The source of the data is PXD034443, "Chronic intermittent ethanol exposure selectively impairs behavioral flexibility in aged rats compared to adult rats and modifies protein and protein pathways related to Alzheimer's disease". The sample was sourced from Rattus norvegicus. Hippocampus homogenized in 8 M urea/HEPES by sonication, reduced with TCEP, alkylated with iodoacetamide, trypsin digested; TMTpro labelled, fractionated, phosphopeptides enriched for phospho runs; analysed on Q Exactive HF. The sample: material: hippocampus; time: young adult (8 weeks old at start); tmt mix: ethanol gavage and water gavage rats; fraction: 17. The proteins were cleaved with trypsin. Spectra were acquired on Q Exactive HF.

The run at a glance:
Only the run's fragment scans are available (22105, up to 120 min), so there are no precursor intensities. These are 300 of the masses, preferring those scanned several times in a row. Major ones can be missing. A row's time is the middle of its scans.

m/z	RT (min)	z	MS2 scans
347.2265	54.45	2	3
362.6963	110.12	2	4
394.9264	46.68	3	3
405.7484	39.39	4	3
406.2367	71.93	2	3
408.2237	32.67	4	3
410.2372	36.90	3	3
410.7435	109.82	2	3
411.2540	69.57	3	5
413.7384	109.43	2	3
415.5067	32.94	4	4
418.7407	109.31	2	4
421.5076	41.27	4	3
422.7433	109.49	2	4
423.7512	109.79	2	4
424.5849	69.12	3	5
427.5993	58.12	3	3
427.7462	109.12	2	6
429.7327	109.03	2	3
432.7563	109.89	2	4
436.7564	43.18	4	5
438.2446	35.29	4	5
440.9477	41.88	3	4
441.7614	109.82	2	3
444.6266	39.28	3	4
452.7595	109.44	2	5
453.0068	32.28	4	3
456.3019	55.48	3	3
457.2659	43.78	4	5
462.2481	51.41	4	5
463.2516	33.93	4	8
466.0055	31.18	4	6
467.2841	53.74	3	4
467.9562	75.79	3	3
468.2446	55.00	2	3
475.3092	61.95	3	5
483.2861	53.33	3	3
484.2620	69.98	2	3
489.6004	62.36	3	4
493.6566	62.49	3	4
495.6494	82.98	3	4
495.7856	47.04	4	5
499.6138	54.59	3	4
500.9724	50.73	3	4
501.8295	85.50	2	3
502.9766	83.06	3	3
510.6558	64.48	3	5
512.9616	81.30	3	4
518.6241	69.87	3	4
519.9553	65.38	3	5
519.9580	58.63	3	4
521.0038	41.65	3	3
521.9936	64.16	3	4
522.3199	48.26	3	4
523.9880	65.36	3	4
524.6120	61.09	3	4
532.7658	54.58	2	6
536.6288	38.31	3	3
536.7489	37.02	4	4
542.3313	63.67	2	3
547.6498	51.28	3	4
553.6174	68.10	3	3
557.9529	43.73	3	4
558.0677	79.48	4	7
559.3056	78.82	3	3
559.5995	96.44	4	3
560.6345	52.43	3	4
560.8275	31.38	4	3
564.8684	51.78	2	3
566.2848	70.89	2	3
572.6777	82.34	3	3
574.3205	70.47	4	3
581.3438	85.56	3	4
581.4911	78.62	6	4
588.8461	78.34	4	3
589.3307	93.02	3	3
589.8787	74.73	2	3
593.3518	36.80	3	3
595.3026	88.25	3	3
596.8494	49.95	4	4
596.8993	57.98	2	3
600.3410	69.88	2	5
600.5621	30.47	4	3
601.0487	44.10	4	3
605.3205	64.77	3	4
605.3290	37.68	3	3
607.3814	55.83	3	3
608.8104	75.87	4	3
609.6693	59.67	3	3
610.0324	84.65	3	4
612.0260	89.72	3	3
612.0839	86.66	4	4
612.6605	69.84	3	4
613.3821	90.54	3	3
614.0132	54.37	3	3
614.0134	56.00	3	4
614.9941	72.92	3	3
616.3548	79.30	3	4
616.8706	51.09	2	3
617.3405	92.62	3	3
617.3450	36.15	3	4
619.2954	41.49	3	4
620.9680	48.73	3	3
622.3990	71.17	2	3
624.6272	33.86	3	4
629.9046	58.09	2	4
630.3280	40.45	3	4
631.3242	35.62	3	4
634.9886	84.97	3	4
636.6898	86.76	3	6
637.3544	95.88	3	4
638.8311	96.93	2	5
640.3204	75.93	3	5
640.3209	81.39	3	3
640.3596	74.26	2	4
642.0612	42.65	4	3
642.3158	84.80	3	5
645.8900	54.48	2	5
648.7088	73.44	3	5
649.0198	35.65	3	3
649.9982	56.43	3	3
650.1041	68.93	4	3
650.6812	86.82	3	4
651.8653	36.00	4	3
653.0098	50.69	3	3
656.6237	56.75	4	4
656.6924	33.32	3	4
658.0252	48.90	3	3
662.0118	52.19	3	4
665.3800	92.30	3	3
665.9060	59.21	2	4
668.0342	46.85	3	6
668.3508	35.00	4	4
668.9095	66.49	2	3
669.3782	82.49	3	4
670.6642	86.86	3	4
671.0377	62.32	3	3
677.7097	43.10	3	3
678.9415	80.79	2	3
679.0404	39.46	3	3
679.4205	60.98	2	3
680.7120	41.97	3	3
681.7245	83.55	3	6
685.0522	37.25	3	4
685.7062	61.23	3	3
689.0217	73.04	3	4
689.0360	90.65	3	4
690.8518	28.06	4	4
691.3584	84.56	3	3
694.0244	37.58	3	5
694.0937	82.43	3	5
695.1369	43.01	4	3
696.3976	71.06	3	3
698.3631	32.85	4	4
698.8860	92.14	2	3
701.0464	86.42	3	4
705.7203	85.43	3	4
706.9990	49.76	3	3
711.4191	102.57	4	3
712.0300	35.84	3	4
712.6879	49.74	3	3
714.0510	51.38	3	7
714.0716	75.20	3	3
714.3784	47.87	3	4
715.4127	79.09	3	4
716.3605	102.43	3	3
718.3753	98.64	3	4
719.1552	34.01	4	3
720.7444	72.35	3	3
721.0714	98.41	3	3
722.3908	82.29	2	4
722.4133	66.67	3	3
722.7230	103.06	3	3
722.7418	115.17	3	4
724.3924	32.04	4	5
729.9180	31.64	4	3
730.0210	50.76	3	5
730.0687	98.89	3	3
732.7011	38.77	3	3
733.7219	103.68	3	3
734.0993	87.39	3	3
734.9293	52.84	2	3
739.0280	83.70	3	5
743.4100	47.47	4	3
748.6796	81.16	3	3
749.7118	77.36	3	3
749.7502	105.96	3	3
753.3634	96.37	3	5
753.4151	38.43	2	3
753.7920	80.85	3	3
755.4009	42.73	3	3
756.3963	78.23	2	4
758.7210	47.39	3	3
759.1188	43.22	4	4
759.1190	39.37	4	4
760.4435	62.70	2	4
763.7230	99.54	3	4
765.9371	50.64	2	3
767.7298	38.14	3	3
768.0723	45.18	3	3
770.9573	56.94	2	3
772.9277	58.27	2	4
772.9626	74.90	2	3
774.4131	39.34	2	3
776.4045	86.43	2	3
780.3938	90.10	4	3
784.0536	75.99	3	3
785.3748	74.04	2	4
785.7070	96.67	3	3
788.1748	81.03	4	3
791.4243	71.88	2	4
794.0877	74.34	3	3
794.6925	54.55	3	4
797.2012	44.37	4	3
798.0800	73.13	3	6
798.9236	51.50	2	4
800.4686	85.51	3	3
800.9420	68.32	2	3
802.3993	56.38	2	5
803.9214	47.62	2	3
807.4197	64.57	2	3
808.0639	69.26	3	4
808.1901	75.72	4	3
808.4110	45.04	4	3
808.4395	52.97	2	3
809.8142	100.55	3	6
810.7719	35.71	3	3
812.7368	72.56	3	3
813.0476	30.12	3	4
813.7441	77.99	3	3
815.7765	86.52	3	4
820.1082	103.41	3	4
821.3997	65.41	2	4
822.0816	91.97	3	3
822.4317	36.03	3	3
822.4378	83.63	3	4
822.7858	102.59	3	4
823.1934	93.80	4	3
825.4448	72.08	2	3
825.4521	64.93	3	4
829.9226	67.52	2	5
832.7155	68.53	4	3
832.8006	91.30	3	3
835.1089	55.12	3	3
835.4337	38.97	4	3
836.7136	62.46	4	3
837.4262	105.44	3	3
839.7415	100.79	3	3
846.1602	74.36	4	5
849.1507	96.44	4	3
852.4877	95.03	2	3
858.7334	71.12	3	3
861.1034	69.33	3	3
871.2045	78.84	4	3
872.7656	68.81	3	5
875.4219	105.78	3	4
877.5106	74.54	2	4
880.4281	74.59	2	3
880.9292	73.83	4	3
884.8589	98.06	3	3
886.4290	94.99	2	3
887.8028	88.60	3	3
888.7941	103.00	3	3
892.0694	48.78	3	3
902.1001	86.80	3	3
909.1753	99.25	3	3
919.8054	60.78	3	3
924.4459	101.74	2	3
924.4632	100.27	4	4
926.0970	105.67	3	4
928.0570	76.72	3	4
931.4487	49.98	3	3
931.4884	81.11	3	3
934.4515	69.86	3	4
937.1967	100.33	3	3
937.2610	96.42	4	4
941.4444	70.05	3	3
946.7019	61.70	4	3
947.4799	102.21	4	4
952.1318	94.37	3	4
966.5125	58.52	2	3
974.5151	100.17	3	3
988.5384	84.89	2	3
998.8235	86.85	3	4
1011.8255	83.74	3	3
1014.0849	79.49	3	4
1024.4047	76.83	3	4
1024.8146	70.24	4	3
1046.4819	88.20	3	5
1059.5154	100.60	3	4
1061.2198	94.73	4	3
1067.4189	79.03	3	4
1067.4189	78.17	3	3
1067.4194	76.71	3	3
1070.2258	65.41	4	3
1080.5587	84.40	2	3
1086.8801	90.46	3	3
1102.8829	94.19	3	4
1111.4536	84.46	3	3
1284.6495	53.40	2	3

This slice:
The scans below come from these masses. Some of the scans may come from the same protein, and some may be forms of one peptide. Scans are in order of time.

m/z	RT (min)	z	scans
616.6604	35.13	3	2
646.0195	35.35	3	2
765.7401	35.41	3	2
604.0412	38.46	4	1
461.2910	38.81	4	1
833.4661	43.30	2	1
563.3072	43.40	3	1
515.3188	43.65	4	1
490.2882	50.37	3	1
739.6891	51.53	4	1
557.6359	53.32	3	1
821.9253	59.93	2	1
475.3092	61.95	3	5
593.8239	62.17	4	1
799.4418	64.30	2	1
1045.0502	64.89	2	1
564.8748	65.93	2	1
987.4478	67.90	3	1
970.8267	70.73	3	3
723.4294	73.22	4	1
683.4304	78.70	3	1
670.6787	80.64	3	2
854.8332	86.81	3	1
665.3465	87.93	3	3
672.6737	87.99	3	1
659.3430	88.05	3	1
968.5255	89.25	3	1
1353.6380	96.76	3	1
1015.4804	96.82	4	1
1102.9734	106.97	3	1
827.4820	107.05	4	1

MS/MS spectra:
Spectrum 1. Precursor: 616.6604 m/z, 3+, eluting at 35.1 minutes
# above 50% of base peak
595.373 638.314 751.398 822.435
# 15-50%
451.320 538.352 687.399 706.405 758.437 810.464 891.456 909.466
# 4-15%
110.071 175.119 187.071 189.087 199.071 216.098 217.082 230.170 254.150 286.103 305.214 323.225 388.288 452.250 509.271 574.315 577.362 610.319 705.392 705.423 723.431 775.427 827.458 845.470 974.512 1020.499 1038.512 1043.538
Putative peptide: [TMTpro]-M[Oxidation]GELASESQGSK[TMTpro] (secure)
From: BAR/IMD domain-containing adapter protein 2 (Baiap2, Q6GMN2)
Labelled peaks: 187.071: internal GE, 189.087: internal SE-CO, 199.071: internal SE-H2O, 216.098: internal SQ, 217.082: internal SE, 305.214: whole tag, 451.320: y1, 452.250: b1, 509.271: b2, 538.352: y2, 574.315: b3-CH4SO, 577.362: y3-H2O, 595.373: y3, 610.319: a3, 638.314: b3, 687.399: b4-CH4SO, 705.423: y4-H2O, 706.405: y4-NH3, 723.431: y4, 751.398: b4, 758.437: b5-CH4SO, 810.464: y5, 822.435: b5, 845.470: b6-CH4SO, 891.456: b6-H2O, 909.466: b6, 974.512: b7-CH4SO, 1020.499: b7-H2O, 1038.512: b7

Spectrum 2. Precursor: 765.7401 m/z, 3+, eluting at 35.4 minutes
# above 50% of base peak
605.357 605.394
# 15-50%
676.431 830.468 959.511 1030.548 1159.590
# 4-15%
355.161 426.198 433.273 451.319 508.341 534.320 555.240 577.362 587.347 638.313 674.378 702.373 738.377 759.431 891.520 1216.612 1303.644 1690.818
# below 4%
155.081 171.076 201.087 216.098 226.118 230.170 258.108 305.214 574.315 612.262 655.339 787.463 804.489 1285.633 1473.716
Putative peptide: [TMTpro]-QTAPGAEAEGSTSQAPGK[TMTpro] (secure)
From: Taxilin alpha (Txlna, B2GV14)
Labelled peaks: 155.081: internal PG, 201.087: internal AE, 216.098: internal SQ, 226.118: internal APG, 258.108: internal GAE, 305.214: whole tag, 355.161: internal PGAE, 426.198: internal PGAEA, 433.273: b1, 451.319: y1, 508.341: y2, 534.320: b2, 555.240: internal PGAEAE, 577.362: a3, 587.347: b3-H2O, 605.357: b3, 605.394: y3, 676.431: y4, 759.431: b5, 787.463: y5-NH3, 804.489: y5, 830.468: b6, 891.520: y6, 959.511: b7, 1030.548: b8, 1159.590: b9, 1216.612: b10, 1285.633: b11-H2O, 1303.644: b11, 1473.716: b13-H2O, 1690.818: b15

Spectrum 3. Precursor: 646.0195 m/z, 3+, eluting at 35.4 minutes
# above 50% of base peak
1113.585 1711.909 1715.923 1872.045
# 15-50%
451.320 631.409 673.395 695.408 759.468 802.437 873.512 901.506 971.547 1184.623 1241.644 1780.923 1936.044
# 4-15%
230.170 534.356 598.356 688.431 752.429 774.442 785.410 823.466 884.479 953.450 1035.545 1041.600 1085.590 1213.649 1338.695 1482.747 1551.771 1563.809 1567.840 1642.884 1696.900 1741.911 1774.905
Putative peptide: [TMTpro]-RPDEVPDAGPM[Oxidation]K[TMTpro] (secure)
From: Neuroplastin (Nptn, P97546)
Labelled peaks: 451.320: y1, 534.356: y2-CH4SO, 598.356: y2, 631.409: y3-CH4SO, 673.395: b3, 688.431: y4-CH4SO, 695.408: y3, 752.429: y4, 759.468: y5-CH4SO, 774.442: a4, 785.410: b4-NH3, 802.437: b4, 823.466: y5, 873.512: a5, 884.479: b5-NH3, 901.506: b5, 971.547: y7-CH4SO, 1035.545: y7, 1085.590: a7, 1113.585: b7, 1184.623: b8, 1213.649: a9, 1241.644: b9, 1338.695: b10, 1936.044: precursor

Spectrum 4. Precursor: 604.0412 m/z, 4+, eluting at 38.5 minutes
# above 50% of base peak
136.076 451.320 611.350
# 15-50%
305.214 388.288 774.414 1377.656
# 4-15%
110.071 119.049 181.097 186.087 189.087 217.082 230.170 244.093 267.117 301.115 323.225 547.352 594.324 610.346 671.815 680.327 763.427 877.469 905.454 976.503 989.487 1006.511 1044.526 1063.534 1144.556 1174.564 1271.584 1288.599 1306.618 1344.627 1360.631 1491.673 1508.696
Putative peptide: SENK[TMTpro]NEGQDAMMYC[Carbamidomethyl]K[TMTpro] (secure)
From: Neuroplastin (Nptn, P97546)
Labelled peaks: 136.076: imm Y, 186.087: internal GQ, 189.087: a2, 217.082: b2, 244.093: internal EN, 301.115: internal NEG, 305.214: whole tag, 451.320: y1, 547.352: internal NK[TMTpro], 594.324: y2-NH3, 611.350: y2, 680.327: b10-H2O++, 763.427: b4, 774.414: y3, 877.469: b5, 905.454: y4, 989.487: b6-NH3, 1006.511: b6, 1063.534: b7, 1174.564: b8-NH3, 1288.599: b9-H2O, 1306.618: b9, 1360.631: b10-NH3, 1377.656: b10, 1491.673: b11-NH3, 1508.696: b11

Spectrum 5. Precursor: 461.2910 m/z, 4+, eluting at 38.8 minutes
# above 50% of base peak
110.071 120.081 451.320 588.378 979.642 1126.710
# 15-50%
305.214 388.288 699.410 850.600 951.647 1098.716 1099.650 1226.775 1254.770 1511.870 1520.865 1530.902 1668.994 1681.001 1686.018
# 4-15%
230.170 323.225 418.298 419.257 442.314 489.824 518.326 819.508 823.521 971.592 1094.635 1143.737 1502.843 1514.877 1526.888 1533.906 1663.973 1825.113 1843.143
Putative peptide: [TMTpro]-LK[TMTpro]EFQHK[TMTpro] (secure)
From: Pentatricopeptide repeat-containing protein 2, mitochondrial (Ptcd2, A0A8I5ZPV5)
Labelled peaks: 110.071: imm H, 120.081: imm F, 305.214: whole tag, 418.298: b1, 451.320: y1, 588.378: y2, 699.410: y3-NH3, 850.600: b2, 951.647: a3, 979.642: b3, 1098.716: a4, 1126.710: b4, 1226.775: a5, 1254.770: b5

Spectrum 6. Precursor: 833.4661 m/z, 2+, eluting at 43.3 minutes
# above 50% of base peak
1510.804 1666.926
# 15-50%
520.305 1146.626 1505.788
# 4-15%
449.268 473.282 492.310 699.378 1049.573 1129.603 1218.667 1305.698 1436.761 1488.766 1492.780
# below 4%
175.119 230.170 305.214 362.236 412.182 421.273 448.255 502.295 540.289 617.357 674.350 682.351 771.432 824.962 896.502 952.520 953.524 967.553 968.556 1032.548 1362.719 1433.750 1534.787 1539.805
Putative peptide: [TMTpro]-GSAPPGPVPEGQIR (secure)
From: Glutathione S-transferase omega-1 (Gsto1, Q9Z339)
Labelled peaks: 175.119: y1, 305.214: whole tag, 362.236: b1, 412.182: internal PEGQ, 421.273: a2, 448.255: y8++, 449.268: b2, 473.282: y4, 492.310: a3, 502.295: b3-H2O, 520.305: b3, 617.357: b4, 682.351: y6-NH3, 699.378: y6, 771.432: b6, 952.520: y9, 967.553: b8, 968.556: b8 iso1, 1032.548: y10-NH3, 1049.573: y10, 1129.603: y11-NH3, 1146.626: y11

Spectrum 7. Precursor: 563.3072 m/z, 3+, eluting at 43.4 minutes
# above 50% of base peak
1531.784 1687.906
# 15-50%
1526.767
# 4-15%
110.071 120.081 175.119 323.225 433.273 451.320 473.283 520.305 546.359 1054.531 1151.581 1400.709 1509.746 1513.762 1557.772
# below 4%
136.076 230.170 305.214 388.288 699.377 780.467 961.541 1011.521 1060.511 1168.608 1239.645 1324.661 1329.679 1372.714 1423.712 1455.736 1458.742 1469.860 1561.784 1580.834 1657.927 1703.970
Putative peptide: [TMTpro]-GSAPPGPVPEGQIR + a sodium ion in place of a proton (+21.982 Da) (site open) (uncertain) / [TMTpro]-QSPPAAVRGGAC[Carbamidomethyl]GR (outside chance)
Different peptides fit this precursor.
From: Glutathione S-transferase omega-1 (Gsto1, Q9Z339), if the peptide is right
Labelled peaks, taking the likeliest candidate: 175.119: y1, 305.214: whole tag, 473.283: y4, 520.305: b3, 1054.531: y10-NH3, 1151.581: y11-NH3, 1168.608: y11, 1239.645: y12, 1372.714: a12, 1400.709: b12, 1687.906: precursor

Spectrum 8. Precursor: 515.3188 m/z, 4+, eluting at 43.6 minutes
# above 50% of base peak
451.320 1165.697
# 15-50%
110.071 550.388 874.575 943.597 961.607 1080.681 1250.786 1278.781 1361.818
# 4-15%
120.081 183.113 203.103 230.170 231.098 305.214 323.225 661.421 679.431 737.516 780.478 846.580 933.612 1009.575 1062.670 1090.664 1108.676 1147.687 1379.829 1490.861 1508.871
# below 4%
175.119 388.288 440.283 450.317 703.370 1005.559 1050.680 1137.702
Putative peptide: [TMTpro]-K[TMTpro]HSFGLTEVK[TMTpro] (secure)
From: Kelch-like protein 11 (Klhl11, D3ZPJ1)
Labelled peaks: 110.071: imm H, 120.081: imm F, 203.103: internal TE-CO, 231.098: internal TE, 305.214: whole tag, 451.320: y1, 550.388: y2, 661.421: y3-H2O, 679.431: y3, 737.516: b1, 780.478: y4, 846.580: a2, 874.575: b2, 933.612: a3, 943.597: b3-H2O, 961.607: b3, 1080.681: a4, 1090.664: b4-H2O, 1108.676: b4, 1137.702: a5, 1147.687: b5-H2O, 1165.697: b5, 1250.786: a6, 1278.781: b6, 1361.818: b7-H2O, 1379.829: b7, 1490.861: b8-H2O, 1508.871: b8

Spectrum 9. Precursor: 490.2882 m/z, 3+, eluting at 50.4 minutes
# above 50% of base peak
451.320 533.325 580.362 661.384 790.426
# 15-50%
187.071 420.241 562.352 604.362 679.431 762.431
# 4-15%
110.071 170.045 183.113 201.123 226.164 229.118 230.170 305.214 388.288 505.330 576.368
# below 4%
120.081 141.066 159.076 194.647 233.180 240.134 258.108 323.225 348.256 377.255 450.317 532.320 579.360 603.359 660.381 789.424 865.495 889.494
Putative peptide: [TMTpro]-DLAGEVEK[TMTpro] (secure)
From: AP-1 complex subunit gamma (Ap1g1, A0A8I5Y697)
Labelled peaks: 159.076: internal GE-CO, 187.071: internal GE, 201.123: internal EV-CO, 226.164: y1++, 229.118: internal EV, 258.108: internal AGE, 305.214: whole tag, 420.241: b1, 451.320: y1, 505.330: a2, 533.325: b2, 562.352: y2-H2O, 576.368: a3, 580.362: y2, 604.362: b3, 661.384: b4, 679.431: y3, 762.431: a5, 790.426: b5, 865.495: y5, 889.494: b6

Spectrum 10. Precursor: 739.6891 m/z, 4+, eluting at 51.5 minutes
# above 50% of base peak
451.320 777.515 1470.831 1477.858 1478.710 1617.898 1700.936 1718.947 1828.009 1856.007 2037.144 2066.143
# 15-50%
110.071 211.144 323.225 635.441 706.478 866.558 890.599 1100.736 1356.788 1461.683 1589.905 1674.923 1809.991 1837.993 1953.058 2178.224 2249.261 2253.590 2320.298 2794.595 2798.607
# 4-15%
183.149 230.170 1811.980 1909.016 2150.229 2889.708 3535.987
Putative peptide: [TMTpro]-EK[TMTpro]PQQHNFTHPLLAAALK[TMTpro] (secure)
From: Transducin beta-like protein 2 (Tbl2, A6J0E6)
Labelled peaks: 110.071: imm H, 183.149: internal PL-CO, 211.144: internal PL, 451.320: y1, 635.441: y3, 706.478: y4, 777.515: y5, 866.558: b2, 890.599: y6, 1100.736: y8, 1356.788: b6, 1470.831: b7, 1589.905: a8, 1617.898: b8, 1700.936: b9-H2O, 1718.947: b9, 1828.009: a10, 1837.993: b10-H2O, 1856.007: b10, 1953.058: b11, 2066.143: b12

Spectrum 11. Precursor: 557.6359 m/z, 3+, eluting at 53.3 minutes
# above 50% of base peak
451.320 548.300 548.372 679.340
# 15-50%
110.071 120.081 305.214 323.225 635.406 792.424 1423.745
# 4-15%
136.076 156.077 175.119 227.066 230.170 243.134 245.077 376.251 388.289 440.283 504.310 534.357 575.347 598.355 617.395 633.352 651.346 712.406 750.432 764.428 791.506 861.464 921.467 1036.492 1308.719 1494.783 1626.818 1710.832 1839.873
Putative peptide: [TMTpro]-AGDMLEDSPK[TMTpro] (secure)
From: Hepatoma-derived growth factor (Hdgf, Q8VHK7)
Labelled peaks: 227.066: internal ED-H2O, 243.134: internal LE, 245.077: internal ED, 305.214: whole tag, 376.251: b1, 451.320: y1, 548.300: b3, 548.372: y2, 617.395: y3-H2O, 635.406: y3, 651.346: a4, 679.340: b4, 750.432: y4, 764.428: a5, 792.424: b5, 861.464: y5-H2O, 921.467: b6, 1036.492: b7

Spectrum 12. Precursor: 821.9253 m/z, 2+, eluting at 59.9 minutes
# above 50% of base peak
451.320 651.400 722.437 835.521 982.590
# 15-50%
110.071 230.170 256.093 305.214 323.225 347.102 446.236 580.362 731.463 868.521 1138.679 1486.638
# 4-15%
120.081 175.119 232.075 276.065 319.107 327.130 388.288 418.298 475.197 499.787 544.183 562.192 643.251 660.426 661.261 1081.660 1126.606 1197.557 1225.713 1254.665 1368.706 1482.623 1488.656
Putative peptide: ADC[Carbamidomethyl]ASGVFLAAEK[TMTpro] (secure)
From: AP-1 complex subunit gamma (Ap1g1, A0A8I5Y697)
Labelled peaks: 120.081: imm F, 232.075: internal C[Carbamidomethyl]A, 276.065: internal DC[Carbamidomethyl], 305.214: whole tag, 319.107: a3, 347.102: b3, 451.320: y1, 544.183: b6-H2O, 562.192: b6, 580.362: y2, 643.251: b7-H2O, 651.400: y3, 661.261: b7, 722.437: y4, 835.521: y5, 982.590: y6, 1081.660: y7, 1138.679: y8, 1225.713: y9

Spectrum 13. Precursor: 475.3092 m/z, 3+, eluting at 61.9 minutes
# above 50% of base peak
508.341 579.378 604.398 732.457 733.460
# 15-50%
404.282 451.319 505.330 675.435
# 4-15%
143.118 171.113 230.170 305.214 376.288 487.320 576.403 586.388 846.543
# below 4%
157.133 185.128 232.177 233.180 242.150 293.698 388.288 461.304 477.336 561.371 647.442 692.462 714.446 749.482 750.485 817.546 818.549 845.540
Putative peptide: [TMTpro]-VTVAGLAGK[TMTpro] (secure)
From: Parkinson disease protein 7 homolog (Park7, O88767)
Labelled peaks: 143.118: internal VA-CO, 157.133: internal LA-CO, 171.113: internal VA, 185.128: internal LA, 242.150: internal AGL, 305.214: whole tag, 376.288: a1, 404.282: b1, 451.319: y1, 477.336: a2, 487.320: b2-H2O, 505.330: b2, 508.341: y2, 561.371: y3-H2O, 576.403: a3, 579.378: y3, 586.388: b3-H2O, 604.398: b3, 647.442: a4, 675.435: b4, 692.462: y4, 714.446: b5-H2O, 732.457: b5, 749.482: y5, 817.546: a6, 845.540: b6

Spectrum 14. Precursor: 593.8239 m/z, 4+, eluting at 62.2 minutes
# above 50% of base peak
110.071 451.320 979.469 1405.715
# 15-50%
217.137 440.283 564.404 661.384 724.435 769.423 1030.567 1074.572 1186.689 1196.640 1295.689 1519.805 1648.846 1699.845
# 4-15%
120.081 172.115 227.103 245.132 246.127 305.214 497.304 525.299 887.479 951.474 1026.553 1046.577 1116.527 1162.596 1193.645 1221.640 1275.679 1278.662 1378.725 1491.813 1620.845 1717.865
Putative peptide: [TMTpro]-MLGYPAHFGQLEC[Carbamidomethyl]LK[TMTpro] (secure)
From: AP-1 complex subunit gamma (Ap1g1, A0A8I5Y697)
Labelled peaks: 110.071: imm H, 120.081: imm F, 305.214: whole tag, 451.320: y1, 564.404: y2, 724.435: y3, 769.423: b4, 1046.577: a7, 1074.572: b7, 1193.645: a8, 1221.640: b8, 1278.662: b9, 1491.813: a11, 1519.805: b11, 1620.845: a12, 1648.846: b12

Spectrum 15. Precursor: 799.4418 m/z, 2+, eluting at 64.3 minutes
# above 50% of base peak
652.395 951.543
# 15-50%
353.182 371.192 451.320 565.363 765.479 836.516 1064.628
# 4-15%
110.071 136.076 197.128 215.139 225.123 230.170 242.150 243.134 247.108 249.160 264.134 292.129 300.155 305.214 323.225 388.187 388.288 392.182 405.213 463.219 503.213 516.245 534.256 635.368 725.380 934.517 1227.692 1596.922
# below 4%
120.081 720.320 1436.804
Putative peptide: ELQYIDAISNK[TMTpro] (secure)
From: BAR/IMD domain-containing adapter protein 2 (Baiap2, Q6GMN2)
Labelled peaks: 136.076: imm Y, 215.139: a2, 225.123: b2-H2O, 242.150: internal LQ, 243.134: b2, 264.134: internal QY-CO, 292.129: internal QY, 300.155: internal IDA, 305.214: whole tag, 353.182: b3-H2O, 371.192: b3, 392.182: internal YID, 405.213: internal LQY, 451.320: y1, 463.219: internal YIDA, 516.245: b4-H2O, 534.256: b4, 565.363: y2, 635.368: y3-NH3, 652.395: y3, 765.479: y4, 836.516: y5, 934.517: y6-NH3, 951.543: y6, 1064.628: y7, 1227.692: y8

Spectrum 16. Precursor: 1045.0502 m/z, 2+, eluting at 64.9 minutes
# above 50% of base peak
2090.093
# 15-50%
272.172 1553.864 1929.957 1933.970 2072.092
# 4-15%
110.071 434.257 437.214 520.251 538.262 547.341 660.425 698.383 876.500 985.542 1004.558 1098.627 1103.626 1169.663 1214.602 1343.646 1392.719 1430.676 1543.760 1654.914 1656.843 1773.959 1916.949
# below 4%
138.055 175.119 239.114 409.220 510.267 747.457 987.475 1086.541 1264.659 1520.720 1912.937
Putative peptide: [TMTpro]-ELLSEQVC[Carbamidomethyl]QPISEPR (secure)
From: Oxysterol-binding protein (Osbp2, D3ZHG4)
Labelled peaks: 175.119: y1, 272.172: y2, 434.257: b1, 547.341: b2, 660.425: b3, 698.383: y6, 747.457: b4, 876.500: b5, 1004.558: b6, 1103.626: b7

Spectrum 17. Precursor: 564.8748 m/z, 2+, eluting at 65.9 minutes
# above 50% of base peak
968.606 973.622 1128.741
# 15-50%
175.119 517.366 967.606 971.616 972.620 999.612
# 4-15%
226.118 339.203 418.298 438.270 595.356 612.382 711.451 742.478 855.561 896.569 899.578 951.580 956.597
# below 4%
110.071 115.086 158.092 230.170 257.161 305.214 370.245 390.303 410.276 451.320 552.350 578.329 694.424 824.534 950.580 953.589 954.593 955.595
Putative peptide: [TMTpro]-LVPQLVR (secure)
From: AP-1 complex subunit gamma (Ap1g1, A0A8I5Y697)
Labelled peaks: 158.092: y1-NH3, 175.119: y1, 257.161: y2-NH3, 305.214: whole tag, 339.203: internal PQL, 370.245: y3-NH3, 390.303: a1, 418.298: b1, 438.270: internal VPQL, 517.366: b2, 595.356: y5-NH3, 612.382: y5, 694.424: y6-NH3, 711.451: y6, 742.478: b4, 855.561: b5, 1128.741: precursor

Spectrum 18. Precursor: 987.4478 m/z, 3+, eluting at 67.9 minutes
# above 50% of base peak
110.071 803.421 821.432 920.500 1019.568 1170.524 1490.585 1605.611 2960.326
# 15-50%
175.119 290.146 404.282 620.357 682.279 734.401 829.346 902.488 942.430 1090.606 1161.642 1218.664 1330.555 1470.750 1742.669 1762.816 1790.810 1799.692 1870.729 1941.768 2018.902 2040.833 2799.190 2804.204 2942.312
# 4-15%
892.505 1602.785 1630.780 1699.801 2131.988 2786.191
Putative peptide: [TMTpro]-VSENSVVAAGHDC[Carbamidomethyl]C[Carbamidomethyl]PMLFNYDDR (secure)
From: Actin-related protein 2/3 complex subunit 1A (Arpc1a, Q99PD4)
Labelled peaks: 110.071: imm H, 175.119: y1, 290.146: y2, 404.282: b1, 620.357: b3, 682.279: y5, 734.401: b4, 803.421: b5-H2O, 821.432: b5, 829.346: y6, 892.505: a6, 902.488: b6-H2O, 920.500: b6, 942.430: y7, 1019.568: b7, 1090.606: b8, 1161.642: b9, 1170.524: y9, 1218.664: b10, 1330.555: y10, 1470.750: b12, 1490.585: y11, 1602.785: a13, 1605.611: y12, 1630.780: b13, 1742.669: y13, 1762.816: a14, 1790.810: b14, 1799.692: y14, 1870.729: y15, 1941.768: y16, 2018.902: b16, 2040.833: y17, 2131.988: b17, 2960.326: precursor

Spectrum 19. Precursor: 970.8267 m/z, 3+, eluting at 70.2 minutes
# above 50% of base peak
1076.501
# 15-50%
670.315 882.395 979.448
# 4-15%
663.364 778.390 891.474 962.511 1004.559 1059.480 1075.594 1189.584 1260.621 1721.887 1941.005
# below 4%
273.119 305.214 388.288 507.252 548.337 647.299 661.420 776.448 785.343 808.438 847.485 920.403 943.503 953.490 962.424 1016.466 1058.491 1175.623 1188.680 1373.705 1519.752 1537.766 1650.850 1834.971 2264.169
Putative peptide: SSSTGNLLDK[TMTpro]DDLALPPPDYGTSSR (probable)
From: BAR/IMD domain-containing adapter protein 2 (Baiap2, Q6GMN2)
Labelled peaks: 273.119: internal TGN, 305.214: whole tag, 507.252: y5, 548.337: internal DK[TMTpro], 647.299: b7, 661.420: internal LDK[TMTpro], 663.364: internal DK[TMTpro]D, 670.315: y6, 776.448: internal LDK[TMTpro]D, 778.390: internal DK[TMTpro]DD, 785.343: y7, 882.395: y8, 962.424: y9-NH3, 979.448: y9, 1058.491: y10-H2O, 1059.480: y10-NH3, 1076.501: y10, 1189.584: y11, 1260.621: y12, 1373.705: y13, 1519.752: b12-H2O, 1537.766: b12, 1650.850: b13, 1721.887: b14, 1834.971: b15, 2264.169: y18

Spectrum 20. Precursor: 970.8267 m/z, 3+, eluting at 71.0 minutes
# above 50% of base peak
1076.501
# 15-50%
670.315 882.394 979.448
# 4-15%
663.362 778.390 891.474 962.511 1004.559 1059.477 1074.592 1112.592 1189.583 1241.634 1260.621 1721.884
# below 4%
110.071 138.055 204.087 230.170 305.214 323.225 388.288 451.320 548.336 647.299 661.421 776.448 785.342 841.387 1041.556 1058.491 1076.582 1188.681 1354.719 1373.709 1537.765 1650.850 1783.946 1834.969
Same precursor as scan 19. Shared peaks include scan 19's y6, y7, y8, y9, y10, y11, y12 and y13.
Putative peptide: SSSTGNLLDK[TMTpro]DDLALPPPDYGTSSR (probable)
From: BAR/IMD domain-containing adapter protein 2 (Baiap2, Q6GMN2)
Labelled peaks: 305.214: whole tag, 548.336: internal DK[TMTpro], 647.299: b7, 661.421: internal LDK[TMTpro], 663.362: internal DK[TMTpro]D, 670.315: y6, 776.448: internal LDK[TMTpro]D, 778.390: internal DK[TMTpro]DD, 785.342: y7, 882.394: y8, 979.448: y9, 1058.491: y10-H2O, 1059.477: y10-NH3, 1076.501: y10, 1189.583: y11, 1260.621: y12, 1373.709: y13, 1537.765: b12, 1650.850: b13, 1721.884: b14, 1834.969: b15

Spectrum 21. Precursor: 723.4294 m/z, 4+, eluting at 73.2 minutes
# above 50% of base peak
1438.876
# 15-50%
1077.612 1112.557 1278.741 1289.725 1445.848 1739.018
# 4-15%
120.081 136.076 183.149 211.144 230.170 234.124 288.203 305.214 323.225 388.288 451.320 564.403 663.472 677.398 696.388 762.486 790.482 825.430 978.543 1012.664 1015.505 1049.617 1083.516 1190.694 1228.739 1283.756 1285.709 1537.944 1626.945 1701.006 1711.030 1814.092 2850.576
Putative peptide: M[Oxidation]K[TMTpro]PLMGVIYVPLTDK[TMTpro]EK[TMTpro] (probable) / MK[TMTpro]P[Oxidation]LMGVIYVPLTDK[TMTpro]EK[TMTpro] (outside chance)
Same sequence; the site is what is uncertain.
From: Protein-L-isoaspartate(D-aspartate) O-methyltransferase (Pcmt1, P22062)
Labelled peaks, taking the likeliest candidate: 136.076: imm Y, 183.149: internal PL-CO, 211.144: internal PL, 305.214: whole tag, 451.320: y1, 677.398: b3, 762.486: a4, 790.482: b4, 978.543: b6, 1012.664: y3, 1049.617: a7, 1077.612: b7, 1190.694: b8, 1228.739: y5, 1438.876: y7, 1445.848: precursor++, 1537.944: y8, 1701.006: y9, 1814.092: y10

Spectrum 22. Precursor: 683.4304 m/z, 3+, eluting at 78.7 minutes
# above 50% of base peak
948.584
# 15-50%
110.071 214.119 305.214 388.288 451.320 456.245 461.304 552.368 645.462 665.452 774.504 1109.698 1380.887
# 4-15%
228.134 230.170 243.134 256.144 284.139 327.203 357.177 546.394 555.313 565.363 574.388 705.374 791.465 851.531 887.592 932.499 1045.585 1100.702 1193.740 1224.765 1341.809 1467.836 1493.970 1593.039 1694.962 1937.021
Putative peptide: VNLEVIK[TMTpro]PWITK[TMTpro] (secure)
From: Serine and arginine repetitive matrix 1 (Srrm1, F7FND9)
Labelled peaks: 214.119: b2, 228.134: internal NL, 243.134: internal LE, 256.144: internal PW-CO, 284.139: internal PW, 305.214: whole tag, 327.203: b3, 357.177: internal NLE, 451.320: y1, 456.245: b4, 546.394: internal IK[TMTpro], 552.368: y2, 555.313: b5, 645.462: internal VIK[TMTpro], 665.452: y3, 774.504: internal EVIK[TMTpro], 851.531: y4, 948.584: y5, 1100.702: b7, 1380.887: y6, 1493.970: y7, 1593.039: y8

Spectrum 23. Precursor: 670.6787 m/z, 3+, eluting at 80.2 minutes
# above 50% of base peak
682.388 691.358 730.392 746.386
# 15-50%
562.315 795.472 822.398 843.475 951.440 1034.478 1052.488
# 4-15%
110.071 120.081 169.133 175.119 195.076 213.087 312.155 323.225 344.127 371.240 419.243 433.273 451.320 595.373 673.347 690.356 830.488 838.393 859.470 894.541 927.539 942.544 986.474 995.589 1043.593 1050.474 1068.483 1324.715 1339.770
Putative peptide: [TMTpro]-GAEEM[Oxidation]ETVIPVDIMR (probable) / [TMTpro]-GAEEMETVIPVDIM[Oxidation]R (outside chance)
Same sequence; the site is what is uncertain.
From: Parkinson disease protein 7 homolog (Park7, O88767)
Labelled peaks, taking the likeliest candidate: 175.119: y1, 312.155: internal PVD, 419.243: y3, 433.273: b2, 562.315: b3, 673.347: b4-H2O, 691.358: b4, 730.392: y6, 838.393: b5, 843.475: y7, 942.544: y8, 1043.593: y9, 1050.474: b7-H2O, 1068.483: b7

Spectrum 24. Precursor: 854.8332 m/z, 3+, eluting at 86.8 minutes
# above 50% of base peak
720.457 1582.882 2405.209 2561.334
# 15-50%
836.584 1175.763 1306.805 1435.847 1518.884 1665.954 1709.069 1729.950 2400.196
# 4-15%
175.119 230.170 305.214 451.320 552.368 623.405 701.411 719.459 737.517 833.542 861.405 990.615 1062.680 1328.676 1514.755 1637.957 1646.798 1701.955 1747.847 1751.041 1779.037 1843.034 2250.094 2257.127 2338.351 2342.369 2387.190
Putative peptide: [TMTpro]-K[TMTpro]VPELMEM[Oxidation]FLPATK[TMTpro] (secure)
From: AP-1 complex subunit gamma (Ap1g1, A0A8I5Y697)
Labelled peaks: 305.214: whole tag, 451.320: y1, 552.368: y2, 623.405: y3, 720.457: y4, 737.517: b1, 833.542: y5, 836.584: b2, 1062.680: b4, 1175.763: b5, 1306.805: b6, 1435.847: b7, 1518.884: b8-CH4SO, 1582.882: b8, 1665.954: b9-CH4SO, 1701.955: a9, 1729.950: b9, 1779.037: b10-CH4SO, 1843.034: b10

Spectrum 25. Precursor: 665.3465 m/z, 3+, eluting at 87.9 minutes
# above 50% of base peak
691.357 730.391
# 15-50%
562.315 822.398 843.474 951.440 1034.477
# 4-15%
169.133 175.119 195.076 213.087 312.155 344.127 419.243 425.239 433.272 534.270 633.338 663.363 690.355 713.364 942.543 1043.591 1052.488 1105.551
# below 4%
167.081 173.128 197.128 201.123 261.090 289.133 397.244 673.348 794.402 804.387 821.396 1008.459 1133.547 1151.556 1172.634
Against scan 23, this peptide measures about 16.00 Da lighter. Shared peaks include scan 23's b3, b4, y1, y3, y6, y7, y8 and y9. Moved by the same mass: scan 23's b5 to 822.398, b7 to 1052.488.
Putative peptide: [TMTpro]-GAEEMETVIPVDIMR (secure)
From: Parkinson disease protein 7 homolog (Park7, O88767)
Labelled peaks: 169.133: internal PV-CO, 173.128: internal TV-CO, 175.119: y1, 197.128: internal PV, 201.123: internal TV, 261.090: internal EM, 289.133: y2-NH3, 312.155: internal PVD, 419.243: y3, 425.239: internal IPVD, 433.272: b2, 534.270: y4, 562.315: b3, 633.338: y5, 663.363: a4, 673.348: b4-H2O, 691.357: b4, 713.364: y6-NH3, 730.391: y6, 794.402: a5, 804.387: b5-H2O, 822.398: b5, 843.474: y7, 942.543: y8, 951.440: b6, 1034.477: b7-H2O, 1043.591: y9, 1052.488: b7, 1133.547: b8-H2O, 1151.556: b8, 1172.634: y10

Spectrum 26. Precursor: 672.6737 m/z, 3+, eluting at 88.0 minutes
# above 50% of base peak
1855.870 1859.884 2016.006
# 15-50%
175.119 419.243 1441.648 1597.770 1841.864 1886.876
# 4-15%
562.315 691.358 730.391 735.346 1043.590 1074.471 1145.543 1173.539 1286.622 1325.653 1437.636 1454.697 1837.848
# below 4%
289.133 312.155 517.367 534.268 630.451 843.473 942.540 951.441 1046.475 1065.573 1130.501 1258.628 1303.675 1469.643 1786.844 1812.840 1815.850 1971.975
Against scan 25, the neutral mass is about 21.98 Da heavier. The peaks in common include that scan's b4, y1, y3, y4, y6, y7, y8 and y9. Moved by the same mass: that scan's b7 to 1074.471, b8 to 1173.539.
Putative peptide: [TMTpro]-GAEEMETVIPVDIMR with a sodium ion in place of a proton (+21.982 Da) (unlocalised) (probable)
From: Parkinson disease protein 7 homolog (Park7, O88767)
Labelled peaks: 175.119: y1, 289.133: y2-NH3, 312.155: internal PVD, 419.243: y3, 534.268: y4, 562.315: b3, 691.358: b4, 730.391: y6, 843.473: y7, 942.540: y8, 1043.590: y9, 1046.475: a7, 1074.471: b7, 1145.543: a8, 1173.539: b8, 1258.628: a9, 1286.622: b9, 1325.653: y11, 1454.697: y12, 1597.770: b12, 2016.006: precursor

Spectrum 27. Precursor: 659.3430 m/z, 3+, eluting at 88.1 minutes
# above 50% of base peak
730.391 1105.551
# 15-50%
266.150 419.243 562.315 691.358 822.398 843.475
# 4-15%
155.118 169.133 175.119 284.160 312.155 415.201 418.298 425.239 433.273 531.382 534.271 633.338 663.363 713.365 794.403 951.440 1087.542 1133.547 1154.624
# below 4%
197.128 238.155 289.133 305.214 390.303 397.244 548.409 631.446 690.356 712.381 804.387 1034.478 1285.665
Relative to scan 25, this peptide measures about 18.01 Da lighter. Recurring here: that scan's b5, b6, y1, y3, y4, y5, y6 and y7. Moved by the same mass: that scan's b7 to 1034.478, b8 to 1133.547, y10 to 1154.624.
Putative peptide: [TMTpro]-GAEEMET[Dehydrated]VIPVDIMR (probable)
From: Parkinson disease protein 7 homolog (Park7, O88767)
Labelled peaks: 169.133: internal PV-CO, 175.119: y1, 197.128: internal PV, 289.133: y2-NH3, 305.214: whole tag, 312.155: internal ET[Dehydrated]V, 419.243: y3, 425.239: internal ET[Dehydrated]VI, 433.273: b2, 534.271: y4, 562.315: b3, 633.338: y5, 663.363: a4, 691.358: b4, 712.381: y6-H2O, 713.365: y6-NH3, 730.391: y6, 794.403: a5, 804.387: b5-H2O, 822.398: b5, 843.475: y7, 951.440: b6, 1034.478: b7, 1105.551: a8, 1133.547: b8, 1154.624: y10, 1285.665: y11

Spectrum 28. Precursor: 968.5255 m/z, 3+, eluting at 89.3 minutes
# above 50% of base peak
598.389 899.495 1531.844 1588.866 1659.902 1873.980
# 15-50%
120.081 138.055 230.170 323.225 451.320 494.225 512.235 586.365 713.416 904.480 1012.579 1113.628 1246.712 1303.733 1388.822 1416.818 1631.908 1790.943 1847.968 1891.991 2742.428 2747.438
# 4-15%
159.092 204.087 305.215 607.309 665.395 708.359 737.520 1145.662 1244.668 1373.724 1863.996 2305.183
Putative peptide: [TMTpro]-K[TMTpro]FC[Carbamidomethyl]TTGIDGAMTIWDFK[TMTpro] (secure)
From: Actin-related protein 2/3 complex subunit 1A (Arpc1a, Q99PD4)
Labelled peaks: 120.081: imm F, 159.092: imm W, 305.215: whole tag, 451.320: y1, 598.389: y2, 713.416: y3, 737.520: b1, 899.495: y4, 1012.579: y5, 1113.628: y6, 1145.662: b4, 1244.668: y7, 1246.712: b5, 1303.733: b6, 1388.822: a7, 1416.818: b7, 1531.844: b8, 1588.866: b9, 1631.908: a10, 1659.902: b10, 1790.943: b11, 1863.996: a12, 1873.980: b12-H2O, 1891.991: b12

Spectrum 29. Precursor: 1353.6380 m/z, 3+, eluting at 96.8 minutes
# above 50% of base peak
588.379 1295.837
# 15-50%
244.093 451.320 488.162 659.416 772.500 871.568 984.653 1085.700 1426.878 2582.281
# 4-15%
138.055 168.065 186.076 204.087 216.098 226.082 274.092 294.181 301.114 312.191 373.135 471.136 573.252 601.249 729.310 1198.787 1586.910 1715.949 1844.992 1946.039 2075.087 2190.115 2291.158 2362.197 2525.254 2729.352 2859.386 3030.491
Putative peptide: NEEDIGAGDQGLMFGYATDETEEC[Carbamidomethyl]MPLTIVLAHK[TMTpro] (secure)
From: S-adenosylmethionine synthase (rCG_56483, A6IAC1)
Labelled peaks: 216.098: a2, 226.082: b2-H2O, 244.093: b2, 294.181: internal PLT-H2O, 301.114: internal GDQ, 312.191: internal PLT, 373.135: b3, 451.320: y1, 471.136: b4-NH3, 488.162: b4, 573.252: a5, 588.379: y2, 601.249: b5, 659.416: y3, 729.310: b7, 772.500: y4, 871.568: y5, 984.653: y6, 1085.700: y7, 1198.787: y8, 1295.837: y9, 1426.878: y10, 1586.910: y11, 1715.949: y12, 1844.992: y13, 1946.039: y14, 2075.087: y15, 2190.115: y16, 2291.158: y17, 2362.197: y18, 2525.254: y19, 2582.281: y20, 2729.352: y21, 3030.491: y24

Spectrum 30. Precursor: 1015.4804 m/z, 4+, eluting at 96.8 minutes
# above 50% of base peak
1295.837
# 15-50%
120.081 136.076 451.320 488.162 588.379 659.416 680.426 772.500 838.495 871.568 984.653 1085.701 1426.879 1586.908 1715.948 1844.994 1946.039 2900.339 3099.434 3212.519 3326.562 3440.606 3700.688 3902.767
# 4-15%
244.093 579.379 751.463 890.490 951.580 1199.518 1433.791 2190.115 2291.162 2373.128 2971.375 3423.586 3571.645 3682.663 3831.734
The same neutral mass as scan 29, at another charge and at about the same time. Shared peaks include scan 29's y9, y10, y11, y12, y13, y14, y16 and y17.
Putative peptide: NEEDIGAGDQGLMFGYATDETEEC[Carbamidomethyl]MPLTIVLAHK[TMTpro] (secure)
From: S-adenosylmethionine synthase (rCG_56483, A6IAC1)
Labelled peaks: 120.081: imm F, 136.076: imm Y, 244.093: b2, 451.320: y1, 488.162: b4, 588.379: y2, 659.416: y3, 772.500: y4, 871.568: y5, 984.653: y6, 1085.701: y7, 1199.518: b12, 1295.837: y9, 1426.879: y10, 1586.908: y11, 1715.948: y12, 1844.994: y13, 1946.039: y14, 2190.115: y16, 2291.162: y17

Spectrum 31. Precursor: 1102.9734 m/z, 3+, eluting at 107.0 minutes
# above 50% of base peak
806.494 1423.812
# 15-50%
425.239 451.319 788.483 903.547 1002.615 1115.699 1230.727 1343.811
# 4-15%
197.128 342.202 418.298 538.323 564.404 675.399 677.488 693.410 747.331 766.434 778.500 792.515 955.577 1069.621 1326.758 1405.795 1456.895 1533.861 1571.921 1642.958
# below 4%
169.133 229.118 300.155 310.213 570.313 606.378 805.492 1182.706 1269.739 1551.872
Putative peptide: [TMTpro]-ISTSLPVLDLIDAIQPGSINYDLLK[TMTpro] (secure)
From: Lymphocyte cytosolic protein 1 (Lcp1, A0A8I6G984)
Labelled peaks: 169.133: internal PV-CO, 197.128: internal PV, 229.118: internal LD, 300.155: internal IDA, 310.213: internal LPV, 342.202: internal LDL, 418.298: b1, 425.239: internal PVLD, 451.319: y1, 538.323: internal PVLDL, 564.404: y2, 606.378: b3, 675.399: b4-H2O, 677.488: y3, 693.410: b4, 778.500: a5, 788.483: b5-H2O, 792.515: y4, 806.494: b5, 903.547: b6, 955.577: y5, 1002.615: b7, 1069.621: y6, 1115.699: b8, 1182.706: y7, 1230.727: b9, 1269.739: y8, 1326.758: y9, 1343.811: b10, 1405.795: y10-H2O, 1423.812: y10, 1456.895: b11, 1533.861: y11-H2O, 1551.872: y11, 1571.921: b12, 1642.958: b13

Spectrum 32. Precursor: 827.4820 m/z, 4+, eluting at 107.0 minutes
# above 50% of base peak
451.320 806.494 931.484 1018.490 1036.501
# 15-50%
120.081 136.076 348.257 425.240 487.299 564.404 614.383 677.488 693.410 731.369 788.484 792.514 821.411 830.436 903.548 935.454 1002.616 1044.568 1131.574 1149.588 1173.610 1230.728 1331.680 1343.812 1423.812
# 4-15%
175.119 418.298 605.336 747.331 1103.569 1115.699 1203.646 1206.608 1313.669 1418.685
The same neutral mass as scan 31, at another charge and at about the same time. Shared peaks include scan 31's b8, b9, b10, y1, y2, y3, y4 and y10.
Putative peptide: [TMTpro]-ISTSLPVLDLIDAIQPGSINYDLLK[TMTpro] (secure)
From: Lymphocyte cytosolic protein 1 (Lcp1, A0A8I6G984)
Labelled peaks: 136.076: imm Y, 418.298: b1, 425.240: internal PVLD, 451.320: y1, 564.404: y2, 677.488: y3, 693.410: b4, 788.484: b5-H2O, 792.514: y4, 806.494: b5, 903.548: b6, 1002.616: b7, 1115.699: b8, 1230.728: b9, 1343.812: b10, 1423.812: y10

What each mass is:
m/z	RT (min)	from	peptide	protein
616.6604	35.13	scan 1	[TMTpro]-M[Oxidation]GELASESQGSK[TMTpro]	Baiap2
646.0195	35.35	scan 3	[TMTpro]-RPDEVPDAGPM[Oxidation]K[TMTpro]	Nptn
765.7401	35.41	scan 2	[TMTpro]-QTAPGAEAEGSTSQAPGK[TMTpro]	Txlna
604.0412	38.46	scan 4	SENK[TMTpro]NEGQDAMMYC[Carbamidomethyl]K[TMTpro]	Nptn
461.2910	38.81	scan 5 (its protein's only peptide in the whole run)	[TMTpro]-LK[TMTpro]EFQHK[TMTpro]	Ptcd2 (rests on one peptide)
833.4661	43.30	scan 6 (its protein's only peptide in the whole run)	[TMTpro]-GSAPPGPVPEGQIR	Gsto1 (rests on one peptide)
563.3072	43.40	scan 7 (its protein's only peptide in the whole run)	[TMTpro]-GSAPPGPVPEGQIR with a sodium ion in place of a proton (+21.982 Da); the site is not settled (only a guess)	Gsto1, if the peptide is right (rests on one peptide)
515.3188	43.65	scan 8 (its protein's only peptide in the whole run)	[TMTpro]-K[TMTpro]HSFGLTEVK[TMTpro]	Klhl11 (rests on one peptide)
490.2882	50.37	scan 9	[TMTpro]-DLAGEVEK[TMTpro]	Ap1g1
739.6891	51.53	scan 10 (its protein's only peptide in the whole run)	[TMTpro]-EK[TMTpro]PQQHNFTHPLLAAALK[TMTpro]	Tbl2 (rests on one peptide)
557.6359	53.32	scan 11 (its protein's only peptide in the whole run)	[TMTpro]-AGDMLEDSPK[TMTpro]	Hdgf (rests on one peptide)
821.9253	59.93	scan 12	ADC[Carbamidomethyl]ASGVFLAAEK[TMTpro]	Ap1g1
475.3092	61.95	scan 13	[TMTpro]-VTVAGLAGK[TMTpro]	Park7
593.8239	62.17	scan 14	[TMTpro]-MLGYPAHFGQLEC[Carbamidomethyl]LK[TMTpro]	Ap1g1
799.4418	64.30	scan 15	ELQYIDAISNK[TMTpro]	Baiap2
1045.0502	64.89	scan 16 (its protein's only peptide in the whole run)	[TMTpro]-ELLSEQVC[Carbamidomethyl]QPISEPR	Osbp2 (rests on one peptide)
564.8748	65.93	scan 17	[TMTpro]-LVPQLVR	Ap1g1
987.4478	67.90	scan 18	[TMTpro]-VSENSVVAAGHDC[Carbamidomethyl]C[Carbamidomethyl]PMLFNYDDR	Arpc1a
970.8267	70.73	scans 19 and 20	SSSTGNLLDK[TMTpro]DDLALPPPDYGTSSR	Baiap2
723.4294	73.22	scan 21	M[Oxidation]K[TMTpro]PLMGVIYVPLTDK[TMTpro]EK[TMTpro] (site uncertain)	Pcmt1
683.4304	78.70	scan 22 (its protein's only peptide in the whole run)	VNLEVIK[TMTpro]PWITK[TMTpro]	Srrm1 (rests on one peptide)
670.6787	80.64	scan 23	[TMTpro]-GAEEM[Oxidation]ETVIPVDIMR (site uncertain)	Park7
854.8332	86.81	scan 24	[TMTpro]-K[TMTpro]VPELMEM[Oxidation]FLPATK[TMTpro]	Ap1g1
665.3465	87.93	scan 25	[TMTpro]-GAEEMETVIPVDIMR	Park7
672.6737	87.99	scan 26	[TMTpro]-GAEEMETVIPVDIMR with a sodium ion in place of a proton (+21.982 Da) (unlocalised)	Park7
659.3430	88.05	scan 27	[TMTpro]-GAEEMET[Dehydrated]VIPVDIMR	Park7
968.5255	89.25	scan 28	[TMTpro]-K[TMTpro]FC[Carbamidomethyl]TTGIDGAMTIWDFK[TMTpro]	Arpc1a
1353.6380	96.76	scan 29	NEEDIGAGDQGLMFGYATDETEEC[Carbamidomethyl]MPLTIVLAHK[TMTpro]	S-adenosylmethionine synthase (A6IAC1)
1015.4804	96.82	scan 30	NEEDIGAGDQGLMFGYATDETEEC[Carbamidomethyl]MPLTIVLAHK[TMTpro]	S-adenosylmethionine synthase (A6IAC1)
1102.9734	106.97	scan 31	[TMTpro]-ISTSLPVLDLIDAIQPGSINYDLLK[TMTpro]	Lcp1
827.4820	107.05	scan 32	[TMTpro]-ISTSLPVLDLIDAIQPGSINYDLLK[TMTpro]	Lcp1

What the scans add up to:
- Scans 1, 15, 19 and 20: 3 peptides of BAR/IMD domain-containing adapter protein 2 (Baiap2, Q6GMN2). These scans cover residues 59-70, 161-171 and 453-477 of its 535 residues.
- Scans 3 and 4: 2 peptides of Neuroplastin (Nptn, P97546). These scans cover residues 245-259 and 364-375 of its 393 residues.
- Scans 9, 12, 14, 17 and 24: 5 peptides of AP-1 complex subunit gamma (Ap1g1, A0A8I5Y697). These scans cover residues 86-100, 165-172, 195-208, 243-249 and 426-438 of its 850 residues.
- Scans 13, 23, 25, 26 and 27: 2 peptides of Parkinson disease protein 7 homolog (Park7, O88767). These scans cover residues 13-27 and 33-41 of its 189 residues.
- Scans 18 and 28: 2 peptides of Actin-related protein 2/3 complex subunit 1A (Arpc1a, Q99PD4). These scans cover residues 255-277 and 342-358 of its 370 residues.